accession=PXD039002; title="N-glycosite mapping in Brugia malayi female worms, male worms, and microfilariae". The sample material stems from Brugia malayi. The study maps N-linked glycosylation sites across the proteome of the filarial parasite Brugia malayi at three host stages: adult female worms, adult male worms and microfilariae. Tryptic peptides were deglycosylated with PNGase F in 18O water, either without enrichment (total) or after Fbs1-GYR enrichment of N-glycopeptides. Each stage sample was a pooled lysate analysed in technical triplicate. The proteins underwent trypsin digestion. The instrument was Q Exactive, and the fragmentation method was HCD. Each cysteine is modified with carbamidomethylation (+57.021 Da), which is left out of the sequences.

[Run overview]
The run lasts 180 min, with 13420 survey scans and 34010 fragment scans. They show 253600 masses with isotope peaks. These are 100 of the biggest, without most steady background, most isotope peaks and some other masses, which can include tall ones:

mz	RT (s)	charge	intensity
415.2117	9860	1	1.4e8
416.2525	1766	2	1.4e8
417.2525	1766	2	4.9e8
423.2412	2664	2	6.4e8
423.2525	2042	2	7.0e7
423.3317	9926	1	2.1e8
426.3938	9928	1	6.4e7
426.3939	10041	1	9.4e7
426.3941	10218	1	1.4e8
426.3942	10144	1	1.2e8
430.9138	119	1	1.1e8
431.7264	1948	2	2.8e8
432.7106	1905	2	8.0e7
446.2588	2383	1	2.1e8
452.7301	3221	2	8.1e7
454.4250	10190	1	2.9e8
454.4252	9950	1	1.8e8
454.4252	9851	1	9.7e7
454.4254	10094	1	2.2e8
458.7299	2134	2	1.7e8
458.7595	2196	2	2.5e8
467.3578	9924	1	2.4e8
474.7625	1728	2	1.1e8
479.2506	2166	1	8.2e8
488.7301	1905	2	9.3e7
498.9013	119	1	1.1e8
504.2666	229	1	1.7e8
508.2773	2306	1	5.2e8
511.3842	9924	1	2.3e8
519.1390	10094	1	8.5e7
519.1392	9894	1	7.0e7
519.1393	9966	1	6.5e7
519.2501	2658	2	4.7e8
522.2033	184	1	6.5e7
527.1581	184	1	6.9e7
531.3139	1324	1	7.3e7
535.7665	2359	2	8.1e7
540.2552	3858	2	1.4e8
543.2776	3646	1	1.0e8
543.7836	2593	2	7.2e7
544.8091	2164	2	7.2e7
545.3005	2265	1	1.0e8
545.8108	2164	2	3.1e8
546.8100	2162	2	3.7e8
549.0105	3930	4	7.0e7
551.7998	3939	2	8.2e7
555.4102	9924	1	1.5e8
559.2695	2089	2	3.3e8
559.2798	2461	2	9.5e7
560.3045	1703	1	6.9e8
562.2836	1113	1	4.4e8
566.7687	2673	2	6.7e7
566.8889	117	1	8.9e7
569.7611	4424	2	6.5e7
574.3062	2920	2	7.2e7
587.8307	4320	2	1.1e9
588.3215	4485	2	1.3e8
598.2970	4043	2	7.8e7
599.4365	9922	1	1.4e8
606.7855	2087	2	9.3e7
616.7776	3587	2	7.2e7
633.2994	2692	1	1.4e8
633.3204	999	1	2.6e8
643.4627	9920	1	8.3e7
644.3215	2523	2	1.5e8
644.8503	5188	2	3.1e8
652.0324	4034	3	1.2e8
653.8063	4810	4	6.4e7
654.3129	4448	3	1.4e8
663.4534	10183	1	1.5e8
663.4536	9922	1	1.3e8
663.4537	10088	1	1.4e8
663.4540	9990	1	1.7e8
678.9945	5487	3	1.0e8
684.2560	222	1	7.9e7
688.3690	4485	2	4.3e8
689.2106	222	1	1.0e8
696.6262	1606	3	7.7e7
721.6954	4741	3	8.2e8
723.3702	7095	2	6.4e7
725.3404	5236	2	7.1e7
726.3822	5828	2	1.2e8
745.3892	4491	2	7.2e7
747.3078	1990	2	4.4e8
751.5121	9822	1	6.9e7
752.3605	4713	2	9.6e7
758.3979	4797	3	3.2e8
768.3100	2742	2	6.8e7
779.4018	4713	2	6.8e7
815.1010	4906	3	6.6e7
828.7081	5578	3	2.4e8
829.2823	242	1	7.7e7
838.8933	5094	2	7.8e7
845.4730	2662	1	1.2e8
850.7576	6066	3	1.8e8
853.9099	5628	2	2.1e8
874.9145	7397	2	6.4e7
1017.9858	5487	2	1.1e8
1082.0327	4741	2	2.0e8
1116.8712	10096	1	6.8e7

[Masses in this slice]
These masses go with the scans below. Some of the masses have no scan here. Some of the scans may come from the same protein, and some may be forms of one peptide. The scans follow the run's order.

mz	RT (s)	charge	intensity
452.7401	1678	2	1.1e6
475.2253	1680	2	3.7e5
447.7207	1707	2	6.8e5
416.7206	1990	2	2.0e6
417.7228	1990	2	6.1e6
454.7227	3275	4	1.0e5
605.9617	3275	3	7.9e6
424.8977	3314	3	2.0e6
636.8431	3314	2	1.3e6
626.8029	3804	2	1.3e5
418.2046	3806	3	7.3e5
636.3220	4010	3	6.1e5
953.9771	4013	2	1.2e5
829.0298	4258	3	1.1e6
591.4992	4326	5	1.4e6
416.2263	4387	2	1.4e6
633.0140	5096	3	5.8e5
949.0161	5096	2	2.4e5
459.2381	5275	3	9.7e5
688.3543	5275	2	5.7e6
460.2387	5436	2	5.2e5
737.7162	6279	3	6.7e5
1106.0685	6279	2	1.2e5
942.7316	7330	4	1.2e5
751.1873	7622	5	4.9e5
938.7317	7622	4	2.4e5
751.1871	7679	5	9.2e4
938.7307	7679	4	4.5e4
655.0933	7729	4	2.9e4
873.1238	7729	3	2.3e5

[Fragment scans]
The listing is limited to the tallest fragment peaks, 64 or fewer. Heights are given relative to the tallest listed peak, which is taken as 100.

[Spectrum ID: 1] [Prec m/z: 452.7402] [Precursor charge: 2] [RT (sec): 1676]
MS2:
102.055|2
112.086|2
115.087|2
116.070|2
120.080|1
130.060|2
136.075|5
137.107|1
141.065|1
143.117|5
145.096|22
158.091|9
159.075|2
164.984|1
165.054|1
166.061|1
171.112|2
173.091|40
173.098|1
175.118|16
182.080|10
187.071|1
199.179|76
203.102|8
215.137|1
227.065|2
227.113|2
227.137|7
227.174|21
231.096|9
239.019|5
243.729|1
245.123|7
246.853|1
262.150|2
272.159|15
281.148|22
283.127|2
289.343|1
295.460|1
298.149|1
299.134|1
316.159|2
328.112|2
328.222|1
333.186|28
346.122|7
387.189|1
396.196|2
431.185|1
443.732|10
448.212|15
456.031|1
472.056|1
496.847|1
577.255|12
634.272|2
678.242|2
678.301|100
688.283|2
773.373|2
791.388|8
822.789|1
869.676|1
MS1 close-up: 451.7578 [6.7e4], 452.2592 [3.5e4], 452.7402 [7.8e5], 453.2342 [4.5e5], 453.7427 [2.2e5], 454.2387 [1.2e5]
Fragment matches:
y1+ 175.118
y2+ 262.150
y3+ 333.186
y4+ 448.212
y5+ 577.255
y6+ 678.301
y7+ 791.388
y7++ 396.196
b2+ 227.174
b3+ 328.222
y1-NH3+ 158.091
y2-NH3+ 245.123
y3-NH3+ 316.159
y4-NH3+ 431.185
y7-H2O+ 773.373
y7-H2O++ 387.189
a2+ 199.179
precursor-H2O++ 443.732
internal AS-H2O 141.065
internal AS 159.075
internal DA 187.071
internal TE-CO 203.102
internal IT 215.137
internal TE 231.096
internal TED-H2O 328.112
internal TED 346.122
imm(E) 102.055
imm(R-NH3) 112.086
Possible sequences:
  LITEDASR [almost certain]

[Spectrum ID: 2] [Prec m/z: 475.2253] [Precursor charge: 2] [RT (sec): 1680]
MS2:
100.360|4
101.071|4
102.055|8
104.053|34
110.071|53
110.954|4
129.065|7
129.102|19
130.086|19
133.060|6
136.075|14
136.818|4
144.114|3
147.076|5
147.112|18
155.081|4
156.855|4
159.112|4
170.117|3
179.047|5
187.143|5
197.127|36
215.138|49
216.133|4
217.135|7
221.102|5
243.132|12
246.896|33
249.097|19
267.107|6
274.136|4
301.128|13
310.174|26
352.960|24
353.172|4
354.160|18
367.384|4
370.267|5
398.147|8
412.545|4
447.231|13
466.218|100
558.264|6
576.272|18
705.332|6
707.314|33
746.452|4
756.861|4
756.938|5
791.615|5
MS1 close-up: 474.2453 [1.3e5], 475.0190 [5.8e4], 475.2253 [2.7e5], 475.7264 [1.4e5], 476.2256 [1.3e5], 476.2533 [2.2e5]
Fragment matches:
y1+ 147.112
y2+ 310.174
y3+ 447.231
y4+ 576.272
y5+ 707.314
y5++ 354.160
b2+ 243.132
y1-H2O+ 129.102
y1-NH3+ 130.086
y4-H2O+ 558.264
a1+ 102.055
a2+ 215.138
precursor-H2O++ 466.218
internal EH-H2O 249.097
internal EH 267.107
internal HY 301.128
internal MEH 398.147
imm(M) 104.053
imm(H) 110.071
imm(Y) 136.075
Possible sequences:
  ELMEHYK [almost certain]

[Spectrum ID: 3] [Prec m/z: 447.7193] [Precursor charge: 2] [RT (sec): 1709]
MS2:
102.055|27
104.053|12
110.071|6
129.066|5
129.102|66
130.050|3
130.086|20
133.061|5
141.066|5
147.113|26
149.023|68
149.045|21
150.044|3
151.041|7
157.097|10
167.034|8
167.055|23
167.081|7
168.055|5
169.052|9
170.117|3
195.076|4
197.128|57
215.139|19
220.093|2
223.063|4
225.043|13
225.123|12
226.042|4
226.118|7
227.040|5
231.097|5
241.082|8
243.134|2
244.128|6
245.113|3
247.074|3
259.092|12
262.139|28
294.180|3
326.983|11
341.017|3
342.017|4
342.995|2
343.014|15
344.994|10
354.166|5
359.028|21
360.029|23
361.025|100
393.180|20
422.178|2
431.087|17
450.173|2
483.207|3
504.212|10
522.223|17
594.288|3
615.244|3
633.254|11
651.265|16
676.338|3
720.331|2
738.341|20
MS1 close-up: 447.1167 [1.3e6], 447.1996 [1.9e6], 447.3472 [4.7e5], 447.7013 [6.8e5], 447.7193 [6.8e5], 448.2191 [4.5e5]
Fragment matches:
y1+ 147.113
y2+ 294.180
y5+ 594.288
y7+ 738.341
b2+ 157.097
y1-NH3+ 130.086
y7-H2O+ 720.331
a2+ 129.102
Possible sequences:
  GVGSADNFK [more likely than not]

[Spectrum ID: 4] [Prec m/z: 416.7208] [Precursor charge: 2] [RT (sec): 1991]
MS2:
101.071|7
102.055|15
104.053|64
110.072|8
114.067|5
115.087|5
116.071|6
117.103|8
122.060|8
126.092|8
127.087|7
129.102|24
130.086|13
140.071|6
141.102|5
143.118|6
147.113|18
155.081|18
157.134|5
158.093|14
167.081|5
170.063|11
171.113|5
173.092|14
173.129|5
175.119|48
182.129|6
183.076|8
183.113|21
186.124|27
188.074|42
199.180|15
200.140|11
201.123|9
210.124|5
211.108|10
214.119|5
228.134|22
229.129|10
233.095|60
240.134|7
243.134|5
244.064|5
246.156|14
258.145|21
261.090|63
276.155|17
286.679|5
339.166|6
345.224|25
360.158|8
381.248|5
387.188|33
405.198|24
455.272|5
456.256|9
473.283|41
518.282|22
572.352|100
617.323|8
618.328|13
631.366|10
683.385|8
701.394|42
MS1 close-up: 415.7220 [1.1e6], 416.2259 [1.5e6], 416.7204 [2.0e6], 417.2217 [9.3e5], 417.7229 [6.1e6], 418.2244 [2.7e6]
Fragment matches:
y1+ 175.119
y2+ 246.156
y3+ 345.224
y4+ 473.283
y5+ 572.352
y5++ 286.679
y6+ 701.394
b2+ 261.090
b3+ 360.158
y1-NH3+ 158.093
y2-NH3+ 229.129
y4-H2O+ 455.272
y4-NH3+ 456.256
y6-H2O+ 683.385
a2+ 233.095
internal VA-CO 143.118
internal VA 171.113
internal VQ-CO 200.140
internal VQ 228.134
imm(Q) 101.071
imm(E) 102.055
imm(M) 104.053
Possible sequences:
  MEVQVAR [almost certain]

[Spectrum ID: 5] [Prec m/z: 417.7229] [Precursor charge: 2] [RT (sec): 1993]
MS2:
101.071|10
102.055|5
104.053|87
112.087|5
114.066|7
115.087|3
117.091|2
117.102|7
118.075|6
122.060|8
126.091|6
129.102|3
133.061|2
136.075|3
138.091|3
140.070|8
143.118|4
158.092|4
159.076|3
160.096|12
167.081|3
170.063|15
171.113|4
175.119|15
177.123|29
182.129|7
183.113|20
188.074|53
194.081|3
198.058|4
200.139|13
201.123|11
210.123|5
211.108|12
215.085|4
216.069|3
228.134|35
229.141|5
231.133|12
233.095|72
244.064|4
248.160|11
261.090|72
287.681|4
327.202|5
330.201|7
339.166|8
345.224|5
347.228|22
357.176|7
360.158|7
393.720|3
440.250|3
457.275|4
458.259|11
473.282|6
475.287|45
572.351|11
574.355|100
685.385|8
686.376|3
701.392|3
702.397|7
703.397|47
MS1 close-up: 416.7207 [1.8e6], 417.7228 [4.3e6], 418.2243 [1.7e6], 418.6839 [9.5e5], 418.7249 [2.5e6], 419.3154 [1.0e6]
Fragment matches:
y1+ 175.119
y3+ 345.224
y4+ 473.282
y5+ 572.351
y6+ 701.392
b2+ 261.090
b3+ 360.158
y1-NH3+ 158.092
a2+ 233.095
internal VQV 327.202
internal EVQ-H2O 339.166
internal EVQ 357.176
imm(Q) 101.071
imm(E) 102.055
imm(M) 104.053
imm(R-NH3) 112.087
y6+ M+1 702.397
y6+ M+2 703.397
Possible sequences:
  MEVQVAR at M+2 [almost certain]

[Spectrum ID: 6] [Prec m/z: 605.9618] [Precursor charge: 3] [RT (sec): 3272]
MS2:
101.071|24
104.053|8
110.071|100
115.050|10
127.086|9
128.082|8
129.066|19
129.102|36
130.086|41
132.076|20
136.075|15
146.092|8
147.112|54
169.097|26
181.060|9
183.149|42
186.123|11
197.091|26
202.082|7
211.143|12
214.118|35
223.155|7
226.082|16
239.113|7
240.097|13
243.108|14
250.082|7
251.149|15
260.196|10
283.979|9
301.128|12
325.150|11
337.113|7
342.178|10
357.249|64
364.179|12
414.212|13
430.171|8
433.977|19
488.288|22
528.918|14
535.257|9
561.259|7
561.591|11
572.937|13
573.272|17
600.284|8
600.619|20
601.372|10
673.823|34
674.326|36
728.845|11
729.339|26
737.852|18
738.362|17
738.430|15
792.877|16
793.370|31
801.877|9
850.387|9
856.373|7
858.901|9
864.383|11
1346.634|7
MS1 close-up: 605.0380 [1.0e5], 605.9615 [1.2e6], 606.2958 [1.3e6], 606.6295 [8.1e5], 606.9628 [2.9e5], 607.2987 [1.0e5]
Fragment matches:
y1+ 147.112
y2+ 260.196
y3+ 357.249
y4+ 488.288
y5+ 601.372
y6+ 738.430
y11+ 1346.634
y11++ 673.823
y12++ 737.852
y13++ 801.877
y14++ 858.901
y14+++ 572.937
b2+ 214.118
b3+ 342.178
y1-H2O+ 129.102
y1-NH3+ 130.086
y12-H2O++ 728.845
y12-NH3++ 729.339
y13-H2O++ 792.877
y13-NH3++ 793.370
y14-NH3++ 850.387
b2-NH3+ 197.091
b3-NH3+ 325.150
a2+ 186.123
precursor-NH3+++ 600.284
internal PI-CO 183.149
internal SN 202.082
internal PI 211.143
internal HL-CO 223.155
internal NQ 243.108
internal HL 251.149
internal YH 301.128
internal YHL 414.212
internal EYH 430.171
imm(Q) 101.071
imm(M) 104.053
imm(H) 110.071
imm(Y) 136.075
y14+++ M+1 573.272
y11++ M+1 674.326
Possible sequences:
  VNQQSNDEYHLMPIK [almost certain]

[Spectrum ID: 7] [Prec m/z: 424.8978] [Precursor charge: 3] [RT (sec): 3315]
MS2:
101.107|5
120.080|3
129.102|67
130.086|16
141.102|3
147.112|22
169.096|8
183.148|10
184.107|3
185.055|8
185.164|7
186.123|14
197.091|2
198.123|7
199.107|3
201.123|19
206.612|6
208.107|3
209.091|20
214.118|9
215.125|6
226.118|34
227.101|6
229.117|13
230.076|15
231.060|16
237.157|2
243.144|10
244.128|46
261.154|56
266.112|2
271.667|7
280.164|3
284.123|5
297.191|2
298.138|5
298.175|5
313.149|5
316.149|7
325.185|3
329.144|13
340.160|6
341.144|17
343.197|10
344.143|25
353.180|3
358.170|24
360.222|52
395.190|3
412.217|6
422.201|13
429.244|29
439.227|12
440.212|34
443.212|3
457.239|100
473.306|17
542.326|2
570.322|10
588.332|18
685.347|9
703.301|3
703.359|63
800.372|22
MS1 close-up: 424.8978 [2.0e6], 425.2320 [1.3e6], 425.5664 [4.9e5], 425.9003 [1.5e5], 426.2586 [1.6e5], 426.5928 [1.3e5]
Fragment matches:
y1+ 147.112
y2+ 261.154
y3+ 360.222
y4+ 473.306
y4++ 237.157
y5+ 588.332
y6+ 703.359
b2+ 244.128
b3+ 358.170
b4+ 457.239
b5+ 570.322
b6+ 685.347
b7+ 800.372
y1-H2O+ 129.102
y1-NH3+ 130.086
y2-H2O+ 243.144
y3-NH3+ 343.197
b2-H2O+ 226.118
b2-NH3+ 227.101
b3-H2O+ 340.160
b3-NH3+ 341.144
b4-H2O+ 439.227
b4-NH3+ 440.212
a1+ 101.107
a4+ 429.244
a5+ 542.326
internal NV-CO 186.123
internal ID-CO 201.123
internal NV 214.118
internal ID 229.117
internal DN 230.076
internal DD 231.060
internal DNV 329.144
internal IDD 344.143
internal VIDD 443.212
Possible sequences:
  KDNVIDDIVNK [almost certain]

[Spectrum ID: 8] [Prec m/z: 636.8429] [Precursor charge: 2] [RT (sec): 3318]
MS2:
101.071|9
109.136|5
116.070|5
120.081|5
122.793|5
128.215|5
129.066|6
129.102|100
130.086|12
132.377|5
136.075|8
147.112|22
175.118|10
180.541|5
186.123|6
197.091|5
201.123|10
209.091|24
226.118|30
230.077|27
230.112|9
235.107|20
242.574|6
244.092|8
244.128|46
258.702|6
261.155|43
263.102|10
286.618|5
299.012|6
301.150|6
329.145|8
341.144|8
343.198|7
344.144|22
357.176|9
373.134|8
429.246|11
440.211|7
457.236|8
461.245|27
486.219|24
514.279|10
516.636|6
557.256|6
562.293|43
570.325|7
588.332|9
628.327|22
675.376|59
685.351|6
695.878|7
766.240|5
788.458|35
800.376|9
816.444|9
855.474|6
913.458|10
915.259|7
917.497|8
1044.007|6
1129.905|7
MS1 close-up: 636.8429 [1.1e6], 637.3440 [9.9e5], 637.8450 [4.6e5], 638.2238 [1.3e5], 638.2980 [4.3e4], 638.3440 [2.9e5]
The same neutral mass as scan 7, at another charge and at about the same time. Shared peaks include that scan's b2+, b4+, b5+, b6+, b7+, y1+, y2+ and y5+.
Fragment matches:
y1+ 147.112
y2+ 261.155
y5+ 588.332
y7+ 816.444
b2+ 244.128
b4+ 457.236
b5+ 570.325
b6+ 685.351
b7+ 800.376
b8+ 913.458
y1-H2O+ 129.102
y1-NH3+ 130.086
y3-NH3+ 343.198
b2-H2O+ 226.118
b3-NH3+ 341.144
b4-NH3+ 440.211
a4+ 429.246
precursor-NH3++ 628.327
internal DNV 329.145
internal IDD 344.144
Possible sequences:
  KDNVIDDIVNK [almost certain]

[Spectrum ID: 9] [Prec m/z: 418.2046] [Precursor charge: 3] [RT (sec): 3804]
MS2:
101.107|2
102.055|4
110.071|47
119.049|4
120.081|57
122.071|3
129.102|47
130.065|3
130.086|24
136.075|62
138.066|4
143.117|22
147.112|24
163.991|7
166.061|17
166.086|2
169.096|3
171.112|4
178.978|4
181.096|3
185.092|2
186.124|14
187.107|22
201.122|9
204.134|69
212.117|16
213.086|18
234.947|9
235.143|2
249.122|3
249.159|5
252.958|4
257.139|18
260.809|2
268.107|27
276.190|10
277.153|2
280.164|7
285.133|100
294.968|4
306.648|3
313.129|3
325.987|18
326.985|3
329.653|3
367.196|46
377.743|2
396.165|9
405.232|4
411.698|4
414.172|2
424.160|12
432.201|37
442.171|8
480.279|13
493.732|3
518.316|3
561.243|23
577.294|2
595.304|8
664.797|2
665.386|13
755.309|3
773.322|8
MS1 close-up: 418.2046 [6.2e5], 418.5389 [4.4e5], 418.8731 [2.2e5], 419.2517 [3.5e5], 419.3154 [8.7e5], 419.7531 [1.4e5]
Fragment matches:
y1+ 147.112
y2+ 204.134
y3+ 367.196
y4+ 480.279
y5+ 595.304
b2+ 285.133
b3+ 432.201
b4+ 561.243
b5++ 329.653
b6+ 773.322
y1-H2O+ 129.102
y1-NH3+ 130.086
y2-H2O+ 186.124
y2-NH3+ 187.107
y5-H2O+ 577.294
b6-H2O+ 755.309
a2+ 257.139
internal PD-CO 185.092
internal PD 213.086
internal LY-CO 249.159
internal LY 277.153
internal HFE-H2O 396.165
internal HFE 414.172
imm(K) 101.107
imm(E) 102.055
imm(H) 110.071
imm(F) 120.081
imm(Y) 136.075
Possible sequences:
  FHFEPDLYGK [almost certain]

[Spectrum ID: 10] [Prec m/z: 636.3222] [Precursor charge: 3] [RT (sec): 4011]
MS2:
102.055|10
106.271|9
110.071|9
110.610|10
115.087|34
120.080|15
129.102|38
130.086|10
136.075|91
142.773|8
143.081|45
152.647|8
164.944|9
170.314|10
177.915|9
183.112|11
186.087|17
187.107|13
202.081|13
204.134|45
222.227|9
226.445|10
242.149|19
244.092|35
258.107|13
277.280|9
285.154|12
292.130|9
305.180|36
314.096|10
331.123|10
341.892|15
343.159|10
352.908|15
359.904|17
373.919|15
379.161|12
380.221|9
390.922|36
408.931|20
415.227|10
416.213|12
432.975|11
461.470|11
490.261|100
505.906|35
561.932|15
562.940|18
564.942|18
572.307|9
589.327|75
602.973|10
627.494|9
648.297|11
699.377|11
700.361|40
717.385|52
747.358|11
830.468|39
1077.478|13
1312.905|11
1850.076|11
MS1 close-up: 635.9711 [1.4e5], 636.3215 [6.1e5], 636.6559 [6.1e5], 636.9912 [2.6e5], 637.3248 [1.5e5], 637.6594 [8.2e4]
Fragment matches:
y2+ 204.134
y3+ 305.180
y5+ 490.261
y6+ 589.327
y7+ 717.385
y8+ 830.468
b2+ 143.081
b3+ 242.149
b7+ 648.297
b8+ 747.358
b11+ 1077.478
y1-H2O+ 129.102
y1-NH3+ 130.086
y2-NH3+ 187.107
y4-H2O+ 415.227
y4-NH3+ 416.213
y6-NH3+ 572.307
y7-H2O+ 699.377
y7-NH3+ 700.361
a2+ 115.087
internal GQ 186.087
internal SN 202.081
internal NE 244.092
internal QVG 285.154
internal AGY 292.130
internal SNE 331.123
internal VDAG 343.159
imm(E) 102.055
imm(Y) 136.075
Possible sequences:
  AAVDAGYVSNELQVGQTGK [almost certain]

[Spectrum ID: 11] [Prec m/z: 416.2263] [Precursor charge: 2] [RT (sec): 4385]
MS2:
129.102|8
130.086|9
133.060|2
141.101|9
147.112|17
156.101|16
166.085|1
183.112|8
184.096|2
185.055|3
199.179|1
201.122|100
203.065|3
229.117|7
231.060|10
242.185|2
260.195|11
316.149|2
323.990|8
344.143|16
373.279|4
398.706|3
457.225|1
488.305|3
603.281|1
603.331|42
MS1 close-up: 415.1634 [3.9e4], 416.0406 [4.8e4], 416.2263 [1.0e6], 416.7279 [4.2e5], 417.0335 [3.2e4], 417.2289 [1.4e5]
Fragment matches:
y1+ 147.112
y2+ 260.195
y3+ 373.279
y4+ 488.305
y5+ 603.331
b2+ 229.117
b3+ 344.143
y1-H2O+ 129.102
y1-NH3+ 130.086
y2-H2O+ 242.185
a2+ 201.122
a3+ 316.149
internal DD-CO 203.065
internal DD 231.060
internal IDDL 457.225
Possible sequences:
  DIDDLLK [highly likely]
  DLDDLIK [less likely]
These differ only by I and L, which have the same mass.

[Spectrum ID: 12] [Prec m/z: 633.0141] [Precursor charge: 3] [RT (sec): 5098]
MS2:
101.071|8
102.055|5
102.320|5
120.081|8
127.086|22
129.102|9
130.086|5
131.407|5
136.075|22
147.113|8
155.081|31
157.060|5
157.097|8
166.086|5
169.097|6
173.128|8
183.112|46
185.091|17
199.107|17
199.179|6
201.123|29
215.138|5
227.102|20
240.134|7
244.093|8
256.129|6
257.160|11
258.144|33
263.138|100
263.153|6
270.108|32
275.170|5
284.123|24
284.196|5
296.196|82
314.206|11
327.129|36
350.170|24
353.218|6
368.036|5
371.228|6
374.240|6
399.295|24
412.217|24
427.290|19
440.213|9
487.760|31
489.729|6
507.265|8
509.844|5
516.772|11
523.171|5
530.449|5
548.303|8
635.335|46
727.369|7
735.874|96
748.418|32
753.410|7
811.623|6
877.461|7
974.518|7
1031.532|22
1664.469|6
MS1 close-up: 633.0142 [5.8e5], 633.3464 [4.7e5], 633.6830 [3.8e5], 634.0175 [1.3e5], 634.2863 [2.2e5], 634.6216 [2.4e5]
Fragment matches:
y1+ 147.113
y2+ 275.170
y3+ 374.240
y5+ 548.303
y6+ 635.335
y7+ 748.418
y8+ 877.461
y9+ 974.518
y9++ 487.760
y10+ 1031.532
y15++ 735.874
b2+ 201.123
b3+ 314.206
b4+ 427.290
b8+ 753.410
y1-H2O+ 129.102
y1-NH3+ 130.086
y2-H2O+ 257.160
y2-NH3+ 258.144
y10-H2O++ 507.265
b2-H2O+ 183.112
b3-H2O+ 296.196
a2+ 173.128
a4+ 399.295
internal PG-CO 127.086
internal PG 155.081
internal PE-CO 199.107
internal TL 215.138
internal PE 227.102
internal PGD 270.108
internal GPE 284.123
internal PGDG 327.129
internal PGDGI 440.213
imm(Q) 101.071
imm(E) 102.055
Possible sequences:
  VTLIPGDGIGPEISSSVQK [almost certain]

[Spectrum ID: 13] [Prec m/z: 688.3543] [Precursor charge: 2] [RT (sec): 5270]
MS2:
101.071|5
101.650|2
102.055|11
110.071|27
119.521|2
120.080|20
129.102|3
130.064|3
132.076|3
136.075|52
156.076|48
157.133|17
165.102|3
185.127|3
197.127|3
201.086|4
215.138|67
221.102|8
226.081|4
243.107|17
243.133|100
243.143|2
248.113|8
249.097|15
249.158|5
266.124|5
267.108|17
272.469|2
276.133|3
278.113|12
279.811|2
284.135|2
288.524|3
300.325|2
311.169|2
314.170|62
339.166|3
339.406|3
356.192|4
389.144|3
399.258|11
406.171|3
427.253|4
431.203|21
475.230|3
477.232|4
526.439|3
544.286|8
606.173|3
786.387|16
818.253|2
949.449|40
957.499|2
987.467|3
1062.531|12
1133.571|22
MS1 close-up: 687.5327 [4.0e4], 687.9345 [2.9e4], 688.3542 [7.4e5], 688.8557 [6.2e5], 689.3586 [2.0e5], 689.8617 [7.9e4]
Fragment matches:
y1+ 156.076
y2+ 284.135
y3+ 431.203
y4+ 544.286
y6+ 786.387
y7+ 949.449
y7++ 475.230
y8+ 1062.531
y9+ 1133.571
b2+ 243.133
b3+ 314.170
b4+ 427.253
y2-H2O+ 266.124
y2-NH3+ 267.108
a2+ 215.138
a4+ 399.258
internal AI-CO 157.133
internal AI 185.127
internal EA 201.086
internal NQ 243.107
internal FQ 276.133
internal YN 278.113
internal NQL 356.192
internal YNQ 406.171
internal EAIY 477.232
imm(Q) 101.071
imm(E) 102.055
imm(H) 110.071
imm(F) 120.080
imm(Y) 136.075
Possible sequences:
  LEAIYNQLFQH [almost certain]

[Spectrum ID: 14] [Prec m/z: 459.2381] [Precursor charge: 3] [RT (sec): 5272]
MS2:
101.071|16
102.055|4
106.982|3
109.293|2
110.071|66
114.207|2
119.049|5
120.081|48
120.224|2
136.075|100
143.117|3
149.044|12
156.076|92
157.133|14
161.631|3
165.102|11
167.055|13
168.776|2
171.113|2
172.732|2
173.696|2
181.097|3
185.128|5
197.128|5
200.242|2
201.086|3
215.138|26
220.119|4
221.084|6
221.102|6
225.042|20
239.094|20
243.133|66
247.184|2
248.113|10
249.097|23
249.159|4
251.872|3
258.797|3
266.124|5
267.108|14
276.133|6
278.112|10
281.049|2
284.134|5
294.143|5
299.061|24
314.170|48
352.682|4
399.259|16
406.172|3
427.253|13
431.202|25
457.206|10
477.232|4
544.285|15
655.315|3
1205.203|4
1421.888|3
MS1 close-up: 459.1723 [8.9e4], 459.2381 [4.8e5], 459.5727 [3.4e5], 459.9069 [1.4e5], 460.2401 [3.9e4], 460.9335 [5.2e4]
Same neutral mass as scan 13, at another charge and at about the same time. Shared peaks include that scan's b2+, b3+, b4+, y1+, y2+, y3+ and y4+.
Fragment matches:
y1+ 156.076
y2+ 284.134
y3+ 431.202
y4+ 544.285
b2+ 243.133
b3+ 314.170
b4+ 427.253
y2-H2O+ 266.124
y2-NH3+ 267.108
y5-NH3+ 655.315
a2+ 215.138
a4+ 399.259
internal AI-CO 157.133
internal AI 185.128
internal EA 201.086
internal FQ 276.133
internal YN 278.112
internal YNQ 406.172
internal EAIY 477.232
imm(Q) 101.071
imm(E) 102.055
imm(H) 110.071
imm(F) 120.081
imm(Y) 136.075
Possible sequences:
  LEAIYNQLFQH [almost certain]

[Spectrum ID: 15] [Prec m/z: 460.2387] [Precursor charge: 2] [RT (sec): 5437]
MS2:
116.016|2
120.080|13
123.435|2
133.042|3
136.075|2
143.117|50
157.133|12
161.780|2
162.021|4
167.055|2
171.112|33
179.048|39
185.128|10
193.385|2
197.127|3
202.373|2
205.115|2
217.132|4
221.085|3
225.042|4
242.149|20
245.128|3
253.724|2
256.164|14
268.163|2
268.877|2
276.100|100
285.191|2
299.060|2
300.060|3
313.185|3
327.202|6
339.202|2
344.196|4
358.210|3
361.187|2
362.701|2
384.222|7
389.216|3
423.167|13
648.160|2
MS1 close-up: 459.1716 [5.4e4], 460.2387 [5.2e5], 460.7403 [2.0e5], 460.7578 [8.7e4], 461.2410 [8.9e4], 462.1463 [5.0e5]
Fragment matches:
y1+ 179.048
y2+ 276.100
y3+ 423.167
b2+ 171.112
b3+ 242.149
a2+ 143.117
internal LA-CO 157.133
internal LA 185.128
internal FP-CO 217.132
internal FP 245.128
internal AIA 256.164
internal AIAA 327.202
imm(F) 120.080
imm(C(cam)) 133.042
Possible sequences:
  GLAIAAFPC [highly likely]

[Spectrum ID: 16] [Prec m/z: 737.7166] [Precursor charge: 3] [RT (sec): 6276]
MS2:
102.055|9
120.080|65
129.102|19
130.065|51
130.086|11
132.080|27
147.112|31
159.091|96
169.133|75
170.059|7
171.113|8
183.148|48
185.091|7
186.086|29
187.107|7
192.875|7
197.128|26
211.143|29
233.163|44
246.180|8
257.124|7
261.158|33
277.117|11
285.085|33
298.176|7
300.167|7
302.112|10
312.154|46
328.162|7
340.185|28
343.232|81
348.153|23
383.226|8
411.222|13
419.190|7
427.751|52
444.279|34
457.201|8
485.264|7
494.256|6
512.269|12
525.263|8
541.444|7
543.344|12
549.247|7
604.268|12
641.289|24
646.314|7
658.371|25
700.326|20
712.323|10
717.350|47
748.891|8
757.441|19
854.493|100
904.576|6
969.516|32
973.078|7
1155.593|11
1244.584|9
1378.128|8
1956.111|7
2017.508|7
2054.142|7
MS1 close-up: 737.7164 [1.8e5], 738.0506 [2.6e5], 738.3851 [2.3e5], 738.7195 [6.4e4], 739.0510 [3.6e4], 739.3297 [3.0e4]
Fragment matches:
y1+ 147.112
y2+ 246.180
y3+ 343.232
y4+ 444.279
y5+ 543.344
y6+ 658.371
y7+ 757.441
y8+ 854.493
y8++ 427.751
y9+ 969.516
y9++ 485.264
y10+ 1155.593
b2+ 261.158
b6+ 646.314
b7+ 717.350
y1-H2O+ 129.102
y1-NH3+ 130.086
b7-NH3+ 700.326
a2+ 233.163
internal PV-CO 169.133
internal PI-CO 183.148
internal AN 186.086
internal PV 197.128
internal PI 211.143
internal AAN 257.124
internal FE 277.117
internal VTP 298.176
internal WD 302.112
internal DPV 312.154
internal AANA 328.162
internal PIE 340.185
internal FEA 348.153
internal APIE 411.222
internal FEAA 419.190
internal PVDVT 512.269
internal PIEWD 641.289
imm(E) 102.055
imm(F) 120.080
imm(W) 159.091
Possible sequences:
  IFEAANAPIEWDPVDVTPVK [almost certain]

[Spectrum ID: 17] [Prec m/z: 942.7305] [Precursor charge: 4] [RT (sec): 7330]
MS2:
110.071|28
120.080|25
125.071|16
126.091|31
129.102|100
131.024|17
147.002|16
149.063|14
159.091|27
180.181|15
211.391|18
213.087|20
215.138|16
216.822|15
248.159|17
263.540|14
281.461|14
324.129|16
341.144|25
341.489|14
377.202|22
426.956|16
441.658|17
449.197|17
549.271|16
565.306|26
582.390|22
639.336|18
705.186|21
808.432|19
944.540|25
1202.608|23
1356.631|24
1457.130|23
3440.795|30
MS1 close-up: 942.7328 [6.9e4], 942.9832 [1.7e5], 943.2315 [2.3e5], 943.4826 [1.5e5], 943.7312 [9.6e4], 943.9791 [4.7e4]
Fragment matches:
y2+ 248.159
y3+ 377.202
y8+ 944.540
b5+ 565.306
y1-H2O+ 129.102
internal EGH 324.129
internal PDQ 341.144
imm(H) 110.071
imm(F) 120.080
imm(W) 159.091
Possible sequences:
  KLEGHPDQVM[Oxidation]TLEVWEKPWEDFLQVNILETK [about even]

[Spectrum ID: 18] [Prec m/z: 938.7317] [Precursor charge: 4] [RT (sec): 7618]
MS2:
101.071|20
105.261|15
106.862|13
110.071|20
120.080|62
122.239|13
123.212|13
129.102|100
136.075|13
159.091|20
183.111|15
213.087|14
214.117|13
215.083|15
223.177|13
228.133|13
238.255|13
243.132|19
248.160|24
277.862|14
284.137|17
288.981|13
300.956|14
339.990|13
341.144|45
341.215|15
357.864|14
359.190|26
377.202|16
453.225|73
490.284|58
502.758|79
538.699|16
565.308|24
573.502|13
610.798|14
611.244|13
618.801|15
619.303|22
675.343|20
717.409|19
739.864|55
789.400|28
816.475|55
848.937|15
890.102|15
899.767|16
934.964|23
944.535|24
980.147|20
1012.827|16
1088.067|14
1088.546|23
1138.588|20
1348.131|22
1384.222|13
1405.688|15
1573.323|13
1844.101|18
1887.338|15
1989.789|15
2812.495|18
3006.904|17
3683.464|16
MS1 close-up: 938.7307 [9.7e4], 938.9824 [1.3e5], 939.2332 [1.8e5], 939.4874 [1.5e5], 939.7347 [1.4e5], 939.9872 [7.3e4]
Fragment matches:
y2+ 248.160
y3+ 377.202
y4+ 490.284
y6+ 717.409
y7+ 816.475
y8+ 944.535
b5+ 565.308
b8++ 453.225
b9++ 502.758
b11++ 618.801
b12++ 675.343
b13++ 739.864
b14++ 789.400
b22++ 1348.131
y1-H2O+ 129.102
y3-H2O+ 359.190
internal PD 213.087
internal VN 214.117
internal QV 228.133
internal LE 243.132
internal PW 284.137
internal PDQ 341.144
internal LQV 341.215
imm(Q) 101.071
imm(H) 110.071
imm(F) 120.080
imm(W) 159.091
b11++ M+1 619.303
Possible sequences:
  KLEGHPDQVMTLEVWEKPWEDFLQVNILETK [highly likely]

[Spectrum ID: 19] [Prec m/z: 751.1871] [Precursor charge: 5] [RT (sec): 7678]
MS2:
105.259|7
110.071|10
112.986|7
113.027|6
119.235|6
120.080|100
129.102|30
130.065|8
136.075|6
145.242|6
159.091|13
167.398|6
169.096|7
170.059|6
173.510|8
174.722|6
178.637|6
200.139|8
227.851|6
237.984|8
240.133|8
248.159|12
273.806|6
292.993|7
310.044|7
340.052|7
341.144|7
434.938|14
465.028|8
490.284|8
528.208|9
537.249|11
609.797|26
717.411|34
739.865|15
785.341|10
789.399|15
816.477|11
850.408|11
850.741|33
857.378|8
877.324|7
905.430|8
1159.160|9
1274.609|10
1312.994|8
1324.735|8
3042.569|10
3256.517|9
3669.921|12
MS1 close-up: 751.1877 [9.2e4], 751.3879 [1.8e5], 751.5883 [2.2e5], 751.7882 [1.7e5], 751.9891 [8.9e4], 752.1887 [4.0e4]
Same neutral mass as scan 18, at another charge. Recurring here: that scan's b13++, b14++, y2+, y4+, y6+ and y7+.
Fragment matches:
y2+ 248.159
y4+ 490.284
y6+ 717.411
y7+ 816.477
b13++ 739.865
b14++ 789.399
b21++ 1274.609
y1-H2O+ 129.102
b11-H2O++ 609.797
internal PDQ 341.144
internal PWED 528.208
imm(H) 110.071
imm(F) 120.080
imm(W) 159.091
Possible sequences:
  KLEGHPDQVMTLEVWEKPWEDFLQVNILETK [highly likely]

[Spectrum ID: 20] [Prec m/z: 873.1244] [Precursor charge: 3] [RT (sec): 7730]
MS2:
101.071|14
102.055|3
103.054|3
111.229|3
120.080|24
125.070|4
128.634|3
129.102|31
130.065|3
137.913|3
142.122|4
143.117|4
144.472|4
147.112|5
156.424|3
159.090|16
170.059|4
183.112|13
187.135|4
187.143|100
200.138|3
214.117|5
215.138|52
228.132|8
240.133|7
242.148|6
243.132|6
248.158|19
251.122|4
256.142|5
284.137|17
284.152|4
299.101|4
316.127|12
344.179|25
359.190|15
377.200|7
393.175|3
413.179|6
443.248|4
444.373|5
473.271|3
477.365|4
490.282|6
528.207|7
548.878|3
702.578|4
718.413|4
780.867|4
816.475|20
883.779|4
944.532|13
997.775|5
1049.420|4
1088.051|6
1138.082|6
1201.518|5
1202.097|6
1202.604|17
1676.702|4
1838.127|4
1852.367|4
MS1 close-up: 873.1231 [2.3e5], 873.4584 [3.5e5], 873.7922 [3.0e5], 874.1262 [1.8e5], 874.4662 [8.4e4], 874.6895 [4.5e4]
Relative to scan 18, this peptide measures about 1134.55 Da lighter. Recurring here: scan 18's y2+, y3+, y4+, y7+ and y8+. Shifted by that mass, divided by the ion's charge: scan 18's b22++ to 780.867 (b12++ here).
Fragment matches:
y1+ 147.112
y2+ 248.158
y3+ 377.200
y4+ 490.282
y7+ 816.475
y8+ 944.532
y17++ 1088.051
y19++ 1202.097
b2+ 215.138
b3+ 344.179
b4+ 443.248
b12++ 780.867
y1-H2O+ 129.102
y3-H2O+ 359.190
a2+ 187.143
internal QV-CO 200.138
internal VN 214.117
internal QV 228.132
internal LQ 242.148
internal LE 243.132
internal PW-CO 256.142
internal PW 284.137
internal WE 316.127
internal PWE 413.179
internal PWED 528.207
imm(Q) 101.071
imm(E) 102.055
imm(F) 120.080
imm(W) 159.090
y19++ M+1 1202.604
Possible sequences:
  TLEVWEKPWEDFLQVNILETK [almost certain]

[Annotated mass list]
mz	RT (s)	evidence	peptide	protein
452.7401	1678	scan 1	LITEDASR	bma-idha-1
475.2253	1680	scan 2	ELMEHYK	Glutathione peroxidase (A0A4E9FJY0)
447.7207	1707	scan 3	GVGSADNFK (uncertain)	Electron transfer flavoprotein subunit alpha (A0A0K0J075), if the peptide is right
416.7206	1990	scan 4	MEVQVAR	cpi-2
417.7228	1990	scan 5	MEVQVAR at M+2	cpi-2
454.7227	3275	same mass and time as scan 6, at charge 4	VNQQSNDEYHLMPIK	cpi-2
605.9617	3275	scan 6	VNQQSNDEYHLMPIK	cpi-2
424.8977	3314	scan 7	KDNVIDDIVNK	Bm7540 (A0A0H5SLJ5)
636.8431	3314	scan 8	KDNVIDDIVNK	Bm7540 (A0A0H5SLJ5)
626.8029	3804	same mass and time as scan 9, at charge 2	FHFEPDLYGK	Glutathione peroxidase (A0A4E9FJY0)
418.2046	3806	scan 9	FHFEPDLYGK	Glutathione peroxidase (A0A4E9FJY0)
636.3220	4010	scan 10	AAVDAGYVSNELQVGQTGK	Electron transfer flavoprotein subunit alpha (A0A0K0J075)
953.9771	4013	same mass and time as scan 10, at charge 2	AAVDAGYVSNELQVGQTGK	Electron transfer flavoprotein subunit alpha (A0A0K0J075)
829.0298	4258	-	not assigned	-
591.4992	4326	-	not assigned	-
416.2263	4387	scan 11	DIDDLLK	Glutathione peroxidase (A0A4E9FJY0)
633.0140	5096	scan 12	VTLIPGDGIGPEISSSVQK	bma-idha-1
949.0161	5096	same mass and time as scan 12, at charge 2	VTLIPGDGIGPEISSSVQK	bma-idha-1
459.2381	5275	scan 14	LEAIYNQLFQH	Bm7540 (A0A0H5SLJ5)
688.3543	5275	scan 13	LEAIYNQLFQH	Bm7540 (A0A0H5SLJ5)
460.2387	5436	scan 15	GLAIAAFPC	Glutathione peroxidase (A0A4E9FJY0)
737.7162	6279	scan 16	IFEAANAPIEWDPVDVTPVK	bma-idha-1
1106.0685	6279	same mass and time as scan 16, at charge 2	IFEAANAPIEWDPVDVTPVK	bma-idha-1
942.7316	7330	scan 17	KLEGHPDQVM[Oxidation]TLEVWEKPWEDFLQVNILETK (uncertain)	cpi-2, if the peptide is right
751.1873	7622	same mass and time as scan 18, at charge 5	KLEGHPDQVMTLEVWEKPWEDFLQVNILETK	cpi-2
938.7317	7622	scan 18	KLEGHPDQVMTLEVWEKPWEDFLQVNILETK	cpi-2
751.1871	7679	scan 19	KLEGHPDQVMTLEVWEKPWEDFLQVNILETK	cpi-2
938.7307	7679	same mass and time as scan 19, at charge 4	KLEGHPDQVMTLEVWEKPWEDFLQVNILETK	cpi-2
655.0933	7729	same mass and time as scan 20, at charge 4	TLEVWEKPWEDFLQVNILETK	cpi-2
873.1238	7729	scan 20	TLEVWEKPWEDFLQVNILETK	cpi-2

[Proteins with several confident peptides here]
- Scans 1, 12 and 16: 3 peptides of Isocitrate dehydrogenase [NAD] subunit, mitochondrial (bma-idha-1, A0A0K0IYX3). These scans cover residues 28-66 and 164-171 of its 359 residues.
- Scans 2, 9, 11 and 15: 4 peptides of Glutathione peroxidase (Bm5237, A0A4E9FJY0). These scans cover residues 71-77, 80-88, 110-119 and 177-183 of its 184 residues.
- Scans 4, 5, 6, 18, 19 and 20: 4 peptides of Cystatin cpi-2 (cpi-2, A0A0K0IP23). These scans cover residues 72-86, 102-108 and 126-156 of its 161 residues. Scan 17 may belong here too.
- Scans 7, 8, 13 and 14: 2 peptides of Bm7540 (Bm1_35060, A0A0H5SLJ5). These scans cover residues 117-127 and 200-210 of its 278 residues.